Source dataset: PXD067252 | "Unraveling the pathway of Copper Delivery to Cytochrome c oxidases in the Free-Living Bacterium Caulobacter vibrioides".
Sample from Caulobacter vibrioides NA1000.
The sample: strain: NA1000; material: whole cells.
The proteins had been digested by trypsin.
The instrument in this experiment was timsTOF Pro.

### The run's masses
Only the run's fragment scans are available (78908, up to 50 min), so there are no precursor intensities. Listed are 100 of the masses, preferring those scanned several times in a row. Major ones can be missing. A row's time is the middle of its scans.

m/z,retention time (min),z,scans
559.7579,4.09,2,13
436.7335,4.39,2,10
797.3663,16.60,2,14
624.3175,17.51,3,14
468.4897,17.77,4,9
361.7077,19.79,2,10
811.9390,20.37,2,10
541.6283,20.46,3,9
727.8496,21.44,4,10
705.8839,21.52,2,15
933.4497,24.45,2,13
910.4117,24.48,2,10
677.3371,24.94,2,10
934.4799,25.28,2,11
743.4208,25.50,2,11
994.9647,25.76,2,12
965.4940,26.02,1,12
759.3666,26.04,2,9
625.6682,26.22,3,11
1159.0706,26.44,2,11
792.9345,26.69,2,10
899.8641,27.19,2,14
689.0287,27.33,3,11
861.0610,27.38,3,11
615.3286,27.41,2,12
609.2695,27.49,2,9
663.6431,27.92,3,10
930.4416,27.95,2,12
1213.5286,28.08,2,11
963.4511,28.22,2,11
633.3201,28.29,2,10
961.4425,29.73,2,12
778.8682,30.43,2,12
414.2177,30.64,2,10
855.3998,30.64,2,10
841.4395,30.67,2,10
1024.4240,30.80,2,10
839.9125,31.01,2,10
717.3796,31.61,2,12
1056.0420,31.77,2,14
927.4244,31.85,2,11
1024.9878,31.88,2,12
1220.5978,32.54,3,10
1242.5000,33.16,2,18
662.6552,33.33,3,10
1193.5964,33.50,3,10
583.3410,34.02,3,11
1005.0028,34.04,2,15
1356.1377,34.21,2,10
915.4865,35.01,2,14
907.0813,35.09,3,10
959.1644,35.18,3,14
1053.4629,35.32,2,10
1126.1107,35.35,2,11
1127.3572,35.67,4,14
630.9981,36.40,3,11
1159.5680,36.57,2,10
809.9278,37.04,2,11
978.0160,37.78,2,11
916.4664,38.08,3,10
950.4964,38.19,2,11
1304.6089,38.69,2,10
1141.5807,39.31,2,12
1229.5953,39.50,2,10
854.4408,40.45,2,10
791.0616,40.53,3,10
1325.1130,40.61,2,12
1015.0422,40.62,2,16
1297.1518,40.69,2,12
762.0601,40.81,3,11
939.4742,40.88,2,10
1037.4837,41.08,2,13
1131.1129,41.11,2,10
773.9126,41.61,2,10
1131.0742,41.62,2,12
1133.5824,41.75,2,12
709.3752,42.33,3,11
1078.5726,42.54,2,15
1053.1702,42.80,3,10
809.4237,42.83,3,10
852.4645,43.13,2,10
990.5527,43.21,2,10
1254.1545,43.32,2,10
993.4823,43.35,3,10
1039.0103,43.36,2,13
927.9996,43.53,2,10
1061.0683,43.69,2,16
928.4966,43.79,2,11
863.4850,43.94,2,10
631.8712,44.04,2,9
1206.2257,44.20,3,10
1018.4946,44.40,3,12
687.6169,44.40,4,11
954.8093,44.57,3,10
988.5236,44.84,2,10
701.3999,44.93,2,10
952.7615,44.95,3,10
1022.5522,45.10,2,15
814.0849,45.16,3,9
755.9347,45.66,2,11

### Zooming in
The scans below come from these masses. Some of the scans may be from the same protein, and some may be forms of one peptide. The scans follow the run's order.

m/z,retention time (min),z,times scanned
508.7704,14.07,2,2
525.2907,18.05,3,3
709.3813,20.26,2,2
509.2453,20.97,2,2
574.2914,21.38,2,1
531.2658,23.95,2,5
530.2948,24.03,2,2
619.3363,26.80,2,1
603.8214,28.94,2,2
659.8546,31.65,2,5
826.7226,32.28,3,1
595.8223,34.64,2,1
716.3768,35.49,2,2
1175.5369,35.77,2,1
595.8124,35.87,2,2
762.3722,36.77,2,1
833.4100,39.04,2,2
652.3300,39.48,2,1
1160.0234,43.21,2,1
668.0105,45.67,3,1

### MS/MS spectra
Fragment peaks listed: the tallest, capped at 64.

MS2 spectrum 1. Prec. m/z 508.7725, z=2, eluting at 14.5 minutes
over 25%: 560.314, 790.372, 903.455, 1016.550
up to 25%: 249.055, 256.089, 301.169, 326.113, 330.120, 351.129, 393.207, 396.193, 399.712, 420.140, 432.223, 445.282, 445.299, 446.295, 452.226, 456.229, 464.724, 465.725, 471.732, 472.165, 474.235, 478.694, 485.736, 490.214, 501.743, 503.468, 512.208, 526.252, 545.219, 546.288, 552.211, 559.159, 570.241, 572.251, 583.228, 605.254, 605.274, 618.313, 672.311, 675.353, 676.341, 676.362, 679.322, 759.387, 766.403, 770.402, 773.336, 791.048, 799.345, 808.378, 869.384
Fragment assignments:
y4	445.282
y5	560.314
y6	675.353
y7	790.372
y8	903.455
y8(2+)	452.226
b5	572.251
y7-NH3	773.336
Best match: LIDDDKAAR
Posterior probability: 99%

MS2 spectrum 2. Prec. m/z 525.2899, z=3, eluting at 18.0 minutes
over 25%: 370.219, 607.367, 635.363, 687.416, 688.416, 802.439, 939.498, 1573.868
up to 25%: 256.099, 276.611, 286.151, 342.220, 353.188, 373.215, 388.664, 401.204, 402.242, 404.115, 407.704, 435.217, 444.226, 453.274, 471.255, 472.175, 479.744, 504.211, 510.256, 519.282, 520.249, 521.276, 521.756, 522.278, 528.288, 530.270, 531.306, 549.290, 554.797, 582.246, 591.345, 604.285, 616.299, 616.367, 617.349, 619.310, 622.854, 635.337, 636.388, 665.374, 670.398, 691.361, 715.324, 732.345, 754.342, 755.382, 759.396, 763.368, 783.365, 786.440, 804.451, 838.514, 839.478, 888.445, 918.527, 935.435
Fragment assignments:
y3	402.242
y5	616.367
y6	687.416
y7	802.439
y8	939.498
b4	370.219
b7	635.363
b9(2+)	444.226
b10(2+)	479.744
b11(2+)	530.270
y2-NH3	286.151
b4-NH3	353.188
b7-H2O	617.349
b8-NH3	755.382
b9-H2O(2+)	435.217
b11-NH3(2+)	521.756
b14-H2O(2+)	691.361
a7	607.367
p-H2O(3+)	519.282
DATL internal	401.204
Best match: RAAAPPAHDATLVQR
Posterior probability: 99%

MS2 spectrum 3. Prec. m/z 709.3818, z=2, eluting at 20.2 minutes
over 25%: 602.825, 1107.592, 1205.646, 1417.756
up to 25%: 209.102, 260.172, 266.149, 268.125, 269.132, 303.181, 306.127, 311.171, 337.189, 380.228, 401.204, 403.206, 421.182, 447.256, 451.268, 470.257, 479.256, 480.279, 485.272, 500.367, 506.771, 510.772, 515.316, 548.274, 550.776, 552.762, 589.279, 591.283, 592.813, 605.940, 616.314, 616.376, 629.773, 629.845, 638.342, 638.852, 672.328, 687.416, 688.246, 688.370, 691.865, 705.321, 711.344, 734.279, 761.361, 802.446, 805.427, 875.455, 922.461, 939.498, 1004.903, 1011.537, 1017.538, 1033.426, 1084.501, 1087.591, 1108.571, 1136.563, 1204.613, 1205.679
Compared with scan 2, the neutral mass is about 156.10 Da lighter. The peaks in common include that scan's y5, y6, y7 and y8. Moved by the same mass: scan 2's b7 to 479.256 (b6 here).
Fragment assignments:
y2	303.181
y5	616.376
y6	687.416
y7	802.446
y8	939.498
y8(2+)	470.257
y10	1107.592
y11(2+)	602.825
y12(2+)	638.342
b4	311.171
b6	479.256
b7	616.314
y8-NH3	922.461
a6	451.268
p	1417.756
AH internal	209.102
APP internal	266.149
AAPP internal	337.189
DATL internal	401.204
PPAH internal	403.206
PAHD internal	421.182
Best match: AAAPPAHDATLVQR
Posterior probability: 99%

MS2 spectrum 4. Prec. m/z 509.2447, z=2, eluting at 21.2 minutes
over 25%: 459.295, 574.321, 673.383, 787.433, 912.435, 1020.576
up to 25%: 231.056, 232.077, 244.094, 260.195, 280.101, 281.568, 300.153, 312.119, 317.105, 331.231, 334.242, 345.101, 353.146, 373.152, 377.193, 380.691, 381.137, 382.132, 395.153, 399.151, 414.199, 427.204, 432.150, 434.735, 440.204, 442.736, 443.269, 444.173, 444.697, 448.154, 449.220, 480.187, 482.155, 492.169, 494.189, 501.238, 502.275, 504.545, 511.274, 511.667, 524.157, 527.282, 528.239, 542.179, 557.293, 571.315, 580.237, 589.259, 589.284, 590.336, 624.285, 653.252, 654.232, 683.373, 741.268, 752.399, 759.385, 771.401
Fragment assignments: nothing assigned
Best match: unassigned

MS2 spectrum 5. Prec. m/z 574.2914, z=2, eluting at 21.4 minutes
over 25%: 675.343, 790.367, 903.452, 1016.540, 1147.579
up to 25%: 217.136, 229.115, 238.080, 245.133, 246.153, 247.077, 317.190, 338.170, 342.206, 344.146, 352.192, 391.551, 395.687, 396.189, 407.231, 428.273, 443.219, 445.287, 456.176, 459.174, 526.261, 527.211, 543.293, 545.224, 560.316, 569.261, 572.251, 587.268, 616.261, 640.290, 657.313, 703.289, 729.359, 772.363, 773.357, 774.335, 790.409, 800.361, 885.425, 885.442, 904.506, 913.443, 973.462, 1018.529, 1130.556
Compared with scan 1, the neutral mass is about 131.04 Da heavier. Shared peaks include scan 1's y4, y5, y6, y7 and y8. Moved by the same mass: that scan's b5 to 703.289 (b6 here).
Fragment assignments:
y2	246.153
y3	317.190
y4	445.287
y5	560.316
y6	675.343
y6(2+)	338.170
y7	790.367
y7(2+)	395.687
y8	903.452
y9	1016.540
b2	245.133
b6	703.289
b9	973.462
y5-NH3	543.293
y7-H2O	772.363
y7-NH3	773.357
y8-H2O	885.442
y8-H2O(2+)	443.219
a2	217.136
p	1147.579
IDD internal	344.146
IDDD internal	459.174
Best match: MLIDDDKAAR
Posterior probability: 99%

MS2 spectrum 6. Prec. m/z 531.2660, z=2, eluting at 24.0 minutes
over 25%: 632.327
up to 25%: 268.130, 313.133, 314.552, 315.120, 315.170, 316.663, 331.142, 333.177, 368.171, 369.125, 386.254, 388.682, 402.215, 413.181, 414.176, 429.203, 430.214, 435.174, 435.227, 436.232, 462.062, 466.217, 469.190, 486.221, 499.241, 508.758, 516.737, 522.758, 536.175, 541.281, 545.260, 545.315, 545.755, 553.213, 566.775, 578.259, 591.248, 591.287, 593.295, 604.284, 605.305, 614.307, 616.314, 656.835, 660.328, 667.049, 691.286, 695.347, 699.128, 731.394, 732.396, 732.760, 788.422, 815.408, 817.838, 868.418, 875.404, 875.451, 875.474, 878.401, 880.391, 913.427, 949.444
Fragment assignments:
y3	333.177
y6	632.327
y6(2+)	316.663
y7	731.394
y8	788.422
y9	875.451
b3	331.142
b4	430.214
y3-H2O	315.170
y6-H2O	614.307
b3-H2O	313.133
a4	402.215
p-NH3(2+)	522.758
PTTE internal	429.203
PTTEG internal	486.221
Best match: WSGVPTTEGK
Posterior probability: 99%

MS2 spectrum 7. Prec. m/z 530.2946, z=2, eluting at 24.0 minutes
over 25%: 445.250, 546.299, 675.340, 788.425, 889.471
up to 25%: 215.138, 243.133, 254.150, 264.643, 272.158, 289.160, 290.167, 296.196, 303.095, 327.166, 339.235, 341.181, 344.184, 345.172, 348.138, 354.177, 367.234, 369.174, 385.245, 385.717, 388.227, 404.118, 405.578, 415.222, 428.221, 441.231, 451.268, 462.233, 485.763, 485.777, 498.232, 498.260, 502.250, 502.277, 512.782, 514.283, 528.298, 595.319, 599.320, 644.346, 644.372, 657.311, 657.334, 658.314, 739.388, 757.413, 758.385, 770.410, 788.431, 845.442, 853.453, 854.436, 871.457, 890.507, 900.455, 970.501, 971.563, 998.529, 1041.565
Fragment assignments:
y2	289.160
y3	388.227
y4	445.250
y5	546.299
y6	675.340
y7	788.425
y8	889.471
b3	272.158
b4	385.245
b5	514.283
y4-NH3	428.221
y5-H2O	528.298
y5-H2O(2+)	264.643
y6-H2O	657.334
y6-NH3	658.314
y7-H2O	770.410
y7-H2O(2+)	385.717
y8-H2O	871.457
y9-H2O(2+)	485.763
b3-H2O	254.150
b4-H2O	367.234
TL internal	215.138
LE internal	243.133
Best match: AVTLETGVNR
Posterior probability: 99%

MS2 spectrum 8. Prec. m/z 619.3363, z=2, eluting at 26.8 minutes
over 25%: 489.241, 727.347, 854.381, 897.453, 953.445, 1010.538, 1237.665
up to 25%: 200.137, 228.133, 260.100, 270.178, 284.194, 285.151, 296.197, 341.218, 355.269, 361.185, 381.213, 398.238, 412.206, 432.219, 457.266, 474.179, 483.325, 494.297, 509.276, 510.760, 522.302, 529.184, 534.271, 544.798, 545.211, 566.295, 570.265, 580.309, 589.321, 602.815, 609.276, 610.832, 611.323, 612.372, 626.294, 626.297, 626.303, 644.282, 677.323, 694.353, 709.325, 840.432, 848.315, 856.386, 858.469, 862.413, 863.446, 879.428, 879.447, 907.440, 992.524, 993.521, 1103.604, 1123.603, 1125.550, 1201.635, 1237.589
Fragment assignments:
y3	361.185
y4	432.219
y5	489.241
y6	626.303
y7	727.347
y8	840.432
y9	897.453
y10	1010.538
b2	228.133
b3	341.218
b4	398.238
b6	612.372
y6-NH3	609.276
y8-NH3(2+)	412.206
y9-H2O	879.447
y10-H2O	992.524
b4-NH3	381.213
b5-NH3	494.297
a2	200.137
p	1237.665
Best match: NLLGITHGAGER
Posterior probability: 99%
Apparently also in the isolation window: LGIVC[+57.0215]QGQAYK, 2+, precursor 618.83. Ions: y5 566.295, y6 694.353, y7 854.381, y8 953.445

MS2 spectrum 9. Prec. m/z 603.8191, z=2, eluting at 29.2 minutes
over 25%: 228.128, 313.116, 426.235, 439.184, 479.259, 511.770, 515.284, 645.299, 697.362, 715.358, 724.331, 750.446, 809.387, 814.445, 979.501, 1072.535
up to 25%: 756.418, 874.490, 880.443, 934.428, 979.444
Fragment assignments:
y8	809.387
y9	880.443
y10	979.501
Best match: AGVVAAHPPM[+15.9949]GAL
Posterior probability: 90%

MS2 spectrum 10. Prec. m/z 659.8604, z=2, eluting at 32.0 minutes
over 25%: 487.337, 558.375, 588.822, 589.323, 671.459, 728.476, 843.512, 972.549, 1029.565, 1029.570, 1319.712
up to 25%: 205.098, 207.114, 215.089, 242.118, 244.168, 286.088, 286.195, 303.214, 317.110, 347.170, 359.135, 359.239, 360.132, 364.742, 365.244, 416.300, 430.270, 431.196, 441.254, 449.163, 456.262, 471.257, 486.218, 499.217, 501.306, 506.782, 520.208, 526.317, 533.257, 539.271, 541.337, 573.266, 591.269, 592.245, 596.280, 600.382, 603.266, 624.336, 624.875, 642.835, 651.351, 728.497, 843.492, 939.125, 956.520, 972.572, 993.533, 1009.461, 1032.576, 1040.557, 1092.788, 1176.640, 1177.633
Fragment assignments:
y2	303.214
y3	416.300
y4	487.337
y5	558.375
y6	671.459
y7	728.476
y7(2+)	364.742
y8	843.512
y9	972.549
y10	1029.570
y11	1176.640
y11(2+)	588.822
y12(2+)	624.336
b4	347.170
y5-NH3	541.337
y10-NH3(2+)	506.782
p-NH3(2+)	651.351
FG internal	205.098
y11 iso1	1177.633
Best match: AAFGEDGLAALRK
Posterior probability: 99%

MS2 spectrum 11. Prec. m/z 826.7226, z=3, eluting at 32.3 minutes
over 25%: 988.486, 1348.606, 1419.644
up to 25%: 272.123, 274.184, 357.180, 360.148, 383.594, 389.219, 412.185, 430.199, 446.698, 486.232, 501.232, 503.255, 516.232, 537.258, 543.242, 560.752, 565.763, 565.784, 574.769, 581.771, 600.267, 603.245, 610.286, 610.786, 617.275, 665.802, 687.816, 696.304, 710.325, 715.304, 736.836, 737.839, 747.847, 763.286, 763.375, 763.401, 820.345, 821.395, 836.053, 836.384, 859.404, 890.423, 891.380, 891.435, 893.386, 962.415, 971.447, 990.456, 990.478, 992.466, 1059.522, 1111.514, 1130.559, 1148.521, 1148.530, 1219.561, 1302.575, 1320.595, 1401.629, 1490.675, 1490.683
Fragment assignments:
y2	274.184
y3	389.219
y4	503.255
y6	763.375
y7	891.435
y8	988.486
y9	1059.522
y10	1130.559
y10(2+)	565.784
b8	820.345
b9	891.380
b10	990.456
b12	1148.521
b12(2+)	574.769
b13	1219.561
b13(2+)	610.286
b14	1348.606
b15	1419.644
b15(2+)	710.325
b16	1490.675
y4-NH3	486.232
y16-NH3(2+)	821.395
b12-H2O(2+)	565.763
b14-H2O(2+)	665.802
b15-H2O	1401.629
b16-H2O(2+)	736.836
AAE internal	272.123
DAAV internal	357.180
PQPYND internal	715.304
b13(2+) iso1	610.786
Best match: KDFGGEDAAVSAAEAAPQPYNDVR
Posterior probability: 99%

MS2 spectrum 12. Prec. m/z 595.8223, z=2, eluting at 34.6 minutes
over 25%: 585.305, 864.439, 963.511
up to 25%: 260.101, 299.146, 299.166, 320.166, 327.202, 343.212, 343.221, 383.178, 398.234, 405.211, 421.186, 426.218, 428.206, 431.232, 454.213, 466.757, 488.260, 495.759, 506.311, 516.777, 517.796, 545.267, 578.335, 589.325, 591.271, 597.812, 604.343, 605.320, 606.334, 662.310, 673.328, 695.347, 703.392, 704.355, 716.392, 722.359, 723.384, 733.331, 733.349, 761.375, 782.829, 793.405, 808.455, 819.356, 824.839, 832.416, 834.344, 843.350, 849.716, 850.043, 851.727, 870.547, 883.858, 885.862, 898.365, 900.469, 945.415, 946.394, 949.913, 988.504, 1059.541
Against scan 9, this peptide measures about 15.99 Da lighter. Moved by the same mass: that scan's y8 to 793.405, y9 to 864.439, y10 to 963.511.
Fragment assignments:
y5	488.260
y6	585.305
y7	722.359
y8	793.405
y9	864.439
y10	963.511
b4	327.202
b5	398.234
b7	606.334
b8	703.392
b11	988.504
b12	1059.541
PPMG internal	383.178
PPMGA internal	454.213
Best match: AGVVAAHPPMGAL
Posterior probability: 99%

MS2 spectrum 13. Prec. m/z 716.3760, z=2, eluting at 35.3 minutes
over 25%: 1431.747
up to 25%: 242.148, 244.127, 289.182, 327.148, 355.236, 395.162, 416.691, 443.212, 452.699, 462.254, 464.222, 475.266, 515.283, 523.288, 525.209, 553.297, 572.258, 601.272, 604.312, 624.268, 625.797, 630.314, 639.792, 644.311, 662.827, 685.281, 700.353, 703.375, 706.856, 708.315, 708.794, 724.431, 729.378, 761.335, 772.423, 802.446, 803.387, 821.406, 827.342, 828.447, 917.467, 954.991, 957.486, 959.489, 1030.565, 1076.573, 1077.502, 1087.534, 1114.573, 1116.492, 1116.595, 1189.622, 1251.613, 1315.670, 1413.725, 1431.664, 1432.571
Fragment assignments:
y3	289.182
y4	475.266
y5	604.312
y6	703.375
y7	802.446
y8	917.467
y9	1030.565
b2	244.127
b5	515.283
b6	630.314
b7	729.378
b8	828.447
b9	957.486
p	1431.747
Best match: KDTGIDVVEWAAK
Posterior probability: 99%

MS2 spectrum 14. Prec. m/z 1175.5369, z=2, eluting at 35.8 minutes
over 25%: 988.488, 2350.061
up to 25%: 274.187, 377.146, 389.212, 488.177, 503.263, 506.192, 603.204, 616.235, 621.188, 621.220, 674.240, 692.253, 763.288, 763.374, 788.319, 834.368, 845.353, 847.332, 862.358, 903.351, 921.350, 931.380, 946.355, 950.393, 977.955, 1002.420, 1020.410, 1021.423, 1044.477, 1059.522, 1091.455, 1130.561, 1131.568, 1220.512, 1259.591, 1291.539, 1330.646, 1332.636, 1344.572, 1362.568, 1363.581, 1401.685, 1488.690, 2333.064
Relative to scan 11, this peptide measures about 128.09 Da lighter. The peaks in common include scan 11's y2, y3, y4, y6, y8, y9 and y10. Moved by the same mass: that scan's b8 to 692.253 (b7 here), b9 to 763.288 (b8 here), b10 to 862.358 (b9 here), b13 to 1091.455 (b12 here), b14 to 1220.512 (b13 here).
Fragment assignments:
y2	274.187
y3	389.212
y4	503.263
y6	763.374
y8	988.488
y9	1059.522
y10	1130.561
y11	1259.591
y12	1330.646
y13	1401.685
y14	1488.690
y21(2+)	1044.477
b4	377.146
b5	506.192
b6	621.220
b7	692.253
b8	763.288
b9	862.358
b11	1020.410
b12	1091.455
b13	1220.512
b14	1291.539
b15	1362.568
b5-H2O	488.177
b6-H2O	603.204
b7-H2O	674.240
b10-H2O	931.380
b11-H2O	1002.420
b15-H2O	1344.572
a9	834.368
p	2350.061
y10 iso1	1131.568
b15 iso1	1363.581
Best match: DFGGEDAAVSAAEAAPQPYNDVR
Posterior probability: 99%

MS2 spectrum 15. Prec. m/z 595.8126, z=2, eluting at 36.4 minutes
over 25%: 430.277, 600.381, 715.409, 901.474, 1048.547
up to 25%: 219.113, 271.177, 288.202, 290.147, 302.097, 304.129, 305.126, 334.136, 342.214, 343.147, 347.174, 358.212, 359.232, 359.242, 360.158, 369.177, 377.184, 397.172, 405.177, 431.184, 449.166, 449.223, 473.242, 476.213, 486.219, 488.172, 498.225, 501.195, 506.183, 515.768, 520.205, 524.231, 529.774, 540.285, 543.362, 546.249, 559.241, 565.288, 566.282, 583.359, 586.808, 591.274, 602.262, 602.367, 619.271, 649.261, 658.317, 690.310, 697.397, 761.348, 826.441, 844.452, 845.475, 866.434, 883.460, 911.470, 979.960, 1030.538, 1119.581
Relative to scan 10, this peptide measures about 128.10 Da lighter. Shared peaks include that scan's b4. Moved by the same mass: that scan's y3 to 288.202 (y2 here), y4 to 359.242 (y3 here), y5 to 430.277 (y4 here), y6 to 543.362 (y5 here), y7 to 600.381 (y6 here).
Fragment assignments:
y2	288.202
y3	359.242
y4	430.277
y5	543.362
y6	600.381
y7	715.409
y7(2+)	358.212
y8	844.452
y9	901.474
y10	1048.547
y11	1119.581
b3	290.147
b4	347.174
b5	476.213
b8	761.348
y2-NH3	271.177
y3-NH3	342.214
y6-NH3	583.359
y7-H2O	697.397
y8-H2O	826.441
y9-H2O	883.460
y10-H2O	1030.538
y10-H2O(2+)	515.768
p-H2O(2+)	586.808
AF internal	219.113
GED internal	302.097
AFGE internal	405.177
FGED internal	449.166
Best match: AAFGEDGLAALR
Posterior probability: 99%

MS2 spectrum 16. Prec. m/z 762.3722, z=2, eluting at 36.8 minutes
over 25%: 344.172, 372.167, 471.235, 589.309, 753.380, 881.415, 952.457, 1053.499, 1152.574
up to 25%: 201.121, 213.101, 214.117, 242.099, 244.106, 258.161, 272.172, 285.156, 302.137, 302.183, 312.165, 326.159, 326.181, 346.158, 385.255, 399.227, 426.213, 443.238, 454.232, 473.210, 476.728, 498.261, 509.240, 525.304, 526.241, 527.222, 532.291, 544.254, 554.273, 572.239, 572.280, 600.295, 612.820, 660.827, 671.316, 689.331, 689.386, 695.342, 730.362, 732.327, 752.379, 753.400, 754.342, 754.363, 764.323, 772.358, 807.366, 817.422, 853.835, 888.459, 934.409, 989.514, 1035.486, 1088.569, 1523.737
Fragment assignments:
y2	272.172
y3	385.255
y4	532.291
y5	589.309
y6	752.379
y7	881.415
y8	952.457
y8(2+)	476.728
y9	1053.499
y10	1152.574
b4	372.167
b5	471.235
b6	572.280
b8	772.358
y7-CH4SO	817.422
y8-CH4SO	888.459
y9-H2O	1035.486
y10-CH4SO	1088.569
y11-H2O(2+)	660.827
y12-H2O(2+)	689.331
b6-H2O	554.273
b8-H2O	754.342
a4	344.172
a5	443.238
p	1523.737
VT internal	201.121
GW internal	244.106
TAE internal	302.137
Best match: GAGWVTAEYGM[+15.9949]LPR
Posterior probability: 99%

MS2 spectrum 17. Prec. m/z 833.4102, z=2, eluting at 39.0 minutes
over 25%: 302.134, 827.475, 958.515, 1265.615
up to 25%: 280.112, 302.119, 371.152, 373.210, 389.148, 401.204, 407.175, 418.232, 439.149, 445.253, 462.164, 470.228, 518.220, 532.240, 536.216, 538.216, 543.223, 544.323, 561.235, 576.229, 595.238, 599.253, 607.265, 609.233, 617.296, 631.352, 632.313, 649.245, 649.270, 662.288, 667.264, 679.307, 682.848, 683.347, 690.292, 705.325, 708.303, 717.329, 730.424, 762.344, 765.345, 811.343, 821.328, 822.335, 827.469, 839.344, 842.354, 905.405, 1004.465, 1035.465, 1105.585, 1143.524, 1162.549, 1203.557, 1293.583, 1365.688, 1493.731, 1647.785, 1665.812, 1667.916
Fragment assignments:
y5	445.253
y6	544.323
y7	631.352
y8	730.424
y9	827.475
y10	958.515
y11	1105.585
y12	1265.615
y13(2+)	682.848
y14	1493.731
b3	302.134
b4	401.204
b5	561.235
b6	708.303
b7	839.344
b9	1035.465
b5-H2O	543.223
b6-H2O	690.292
b7-H2O	821.328
b11-H2O	1203.557
a4	373.210
p	1665.812
EVC[+57.0215] internal	389.148
VC[+57.0215]F internal	407.175
C[+57.0215]FM internal	439.149
EVC[+57.0215]F internal	536.216
VC[+57.0215]FM internal	538.216
y13(2+) iso1	683.347
Best match: TAEVC[+57.0215]FMPVSVGGGVR
Posterior probability: 99%

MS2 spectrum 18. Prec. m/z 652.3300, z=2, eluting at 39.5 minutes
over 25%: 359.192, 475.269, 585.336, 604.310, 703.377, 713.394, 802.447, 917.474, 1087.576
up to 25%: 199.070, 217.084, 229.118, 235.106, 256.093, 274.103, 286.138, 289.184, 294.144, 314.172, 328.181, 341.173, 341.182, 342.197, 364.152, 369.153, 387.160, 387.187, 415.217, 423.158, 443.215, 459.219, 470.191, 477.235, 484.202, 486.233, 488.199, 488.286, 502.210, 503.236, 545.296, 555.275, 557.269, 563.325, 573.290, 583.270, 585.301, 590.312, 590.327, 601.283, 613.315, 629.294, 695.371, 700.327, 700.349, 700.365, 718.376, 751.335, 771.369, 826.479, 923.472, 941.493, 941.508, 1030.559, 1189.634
Compared with scan 13, the neutral mass is about 128.09 Da lighter. Recurring here: scan 13's y3, y4, y5, y6, y7, y8 and y9. Moved by the same mass: that scan's b5 to 387.187 (b4 here), b6 to 502.210 (b5 here), b7 to 601.283 (b6 here), b8 to 700.349 (b7 here).
Fragment assignments:
y3	289.184
y4	475.269
y5	604.310
y6	703.377
y7	802.447
y8	917.474
y9	1030.559
y10	1087.576
b2	217.084
b3	274.103
b4	387.187
b5	502.210
b6	601.283
b7	700.349
b2-H2O	199.070
b3-H2O	256.093
b5-H2O	484.202
b6-H2O	583.270
a4	359.192
a6	573.290
ID internal	229.118
GID internal	286.138
DVV internal	314.172
DVVE internal	443.215
VEWA internal	486.233
Best match: DTGIDVVEWAAK
Posterior probability: 99%
Apparently also in the isolation window: LTFDLQPEIAR, 2+, precursor 651.85. Ions: b4 477.235, y4 488.286, y5 585.336, y6 713.394, b6 718.376, y7 826.479, y8 941.508

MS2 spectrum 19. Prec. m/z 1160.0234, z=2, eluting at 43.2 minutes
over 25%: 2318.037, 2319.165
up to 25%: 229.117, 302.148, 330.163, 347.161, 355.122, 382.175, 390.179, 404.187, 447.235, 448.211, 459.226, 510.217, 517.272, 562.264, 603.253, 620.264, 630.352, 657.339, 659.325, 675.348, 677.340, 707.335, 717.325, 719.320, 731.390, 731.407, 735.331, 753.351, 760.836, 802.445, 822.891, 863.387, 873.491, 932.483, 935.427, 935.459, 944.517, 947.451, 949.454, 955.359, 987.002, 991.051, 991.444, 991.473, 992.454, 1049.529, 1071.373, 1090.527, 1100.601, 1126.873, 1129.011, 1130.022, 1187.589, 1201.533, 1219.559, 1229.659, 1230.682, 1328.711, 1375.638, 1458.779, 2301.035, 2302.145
Fragment assignments:
y4	448.211
y7	707.335
y9	935.427
b7	620.264
Best match: AYDAAGADELM[+15.9949]FLDITASSEGR
Posterior probability: 60%
Apparently also in the isolation window: SLEQNYQQVEGVAAATILGDGR, 2+, precursor 1160.08. Ions: b3 330.163, y4 404.187, y5 517.272, y7 731.407, b6 735.331, y8 802.445, b7 863.387, y10 944.517, b8 991.444, y12 1100.601, b10 1219.559, y14 1328.711

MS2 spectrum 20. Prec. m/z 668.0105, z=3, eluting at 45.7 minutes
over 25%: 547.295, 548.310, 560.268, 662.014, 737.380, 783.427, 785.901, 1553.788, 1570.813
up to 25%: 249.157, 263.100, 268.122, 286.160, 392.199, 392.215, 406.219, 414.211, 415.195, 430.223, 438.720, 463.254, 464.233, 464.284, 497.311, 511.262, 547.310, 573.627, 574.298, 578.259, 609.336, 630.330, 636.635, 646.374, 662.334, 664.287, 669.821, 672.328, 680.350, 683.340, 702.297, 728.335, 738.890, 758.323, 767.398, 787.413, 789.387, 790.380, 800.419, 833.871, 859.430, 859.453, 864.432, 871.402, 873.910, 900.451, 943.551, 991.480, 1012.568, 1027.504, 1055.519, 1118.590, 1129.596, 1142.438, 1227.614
Fragment assignments:
y5	547.295
y6	646.374
y7	783.427
y7(2+)	392.215
y11	1227.614
y13(2+)	737.380
y14	1570.813
y14(2+)	785.901
y15(2+)	859.430
b9	991.480
y14-NH3	1553.788
y16-NH3(2+)	900.451
b4-H2O	414.211
b4-NH3	415.195
b5-H2O	511.262
b12-H2O(2+)	669.821
p-H2O(3+)	662.014
p-NH3(3+)	662.334
FPF internal	392.199
PFVES internal	560.268
Best match: QGVFPFVESLDHVGPFAR
Posterior probability: 90%

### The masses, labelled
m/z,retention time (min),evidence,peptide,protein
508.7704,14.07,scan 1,LIDDDKAAR,Uncharacterized protein (A0A0H3CC34)
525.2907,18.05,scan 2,RAAAPPAHDATLVQR,AtzE family amidohydrolase (A0A0H3CAH9)
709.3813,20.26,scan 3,AAAPPAHDATLVQR,AtzE family amidohydrolase (A0A0H3CAH9)
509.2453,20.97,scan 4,unassigned,-
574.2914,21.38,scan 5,MLIDDDKAAR,Uncharacterized protein (A0A0H3CC34)
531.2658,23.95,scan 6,WSGVPTTEGK,Steroid 5-alpha reductase family enzyme (A0A0H3CCJ1)
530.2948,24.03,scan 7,AVTLETGVNR,rph
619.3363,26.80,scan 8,NLLGITHGAGER,Uncharacterized protein (A0A0H3CC34)
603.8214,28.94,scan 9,AGVVAAHPPM[+15.9949]GAL,AtzE family amidohydrolase (A0A0H3CAH9)
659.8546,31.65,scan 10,AAFGEDGLAALRK,Uncharacterized protein (A0A0H3CC34)
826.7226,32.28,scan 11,KDFGGEDAAVSAAEAAPQPYNDVR,Uncharacterized protein (A0A0H3CC34)
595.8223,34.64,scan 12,AGVVAAHPPMGAL,AtzE family amidohydrolase (A0A0H3CAH9)
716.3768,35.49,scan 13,KDTGIDVVEWAAK,hisF
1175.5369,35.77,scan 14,DFGGEDAAVSAAEAAPQPYNDVR,Uncharacterized protein (A0A0H3CC34)
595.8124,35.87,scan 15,AAFGEDGLAALR,Uncharacterized protein (A0A0H3CC34)
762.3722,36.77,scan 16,GAGWVTAEYGM[+15.9949]LPR,rph
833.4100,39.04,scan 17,TAEVC[+57.0215]FMPVSVGGGVR,hisF
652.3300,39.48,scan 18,DTGIDVVEWAAK,hisF
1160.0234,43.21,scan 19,AYDAAGADELM[+15.9949]FLDITASSEGR (uncertain),"hisF, if the peptide is right"
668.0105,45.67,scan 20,QGVFPFVESLDHVGPFAR,AtzE family amidohydrolase (A0A0H3CAH9)

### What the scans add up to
- Scans 1, 5, 8, 10, 11, 14 and 15: 7 peptides of Uncharacterized protein (CCNA_02436, A0A0H3CC34). These scans cover residues 1-10, 31-66 and 105-117 of its 149 residues.
- Scans 2, 3, 9, 12 and 20: 4 peptides of AtzE family amidohydrolase (CCNA_02696, A0A0H3CAH9). These scans cover residues 95-109, 200-217 and 452-464 of its 464 residues.
- Scans 7 and 16: 2 peptides of Ribonuclease PH (rph, B8GXP2). These scans cover residues 13-22 and 55-68 of its 238 residues.
- Scans 13, 17 and 18: 3 peptides of Imidazole glycerol phosphate synthase subunit HisF (hisF, B8GW15). These scans cover residues 69-84 and 149-161 of its 260 residues. Scan 19 may belong here too.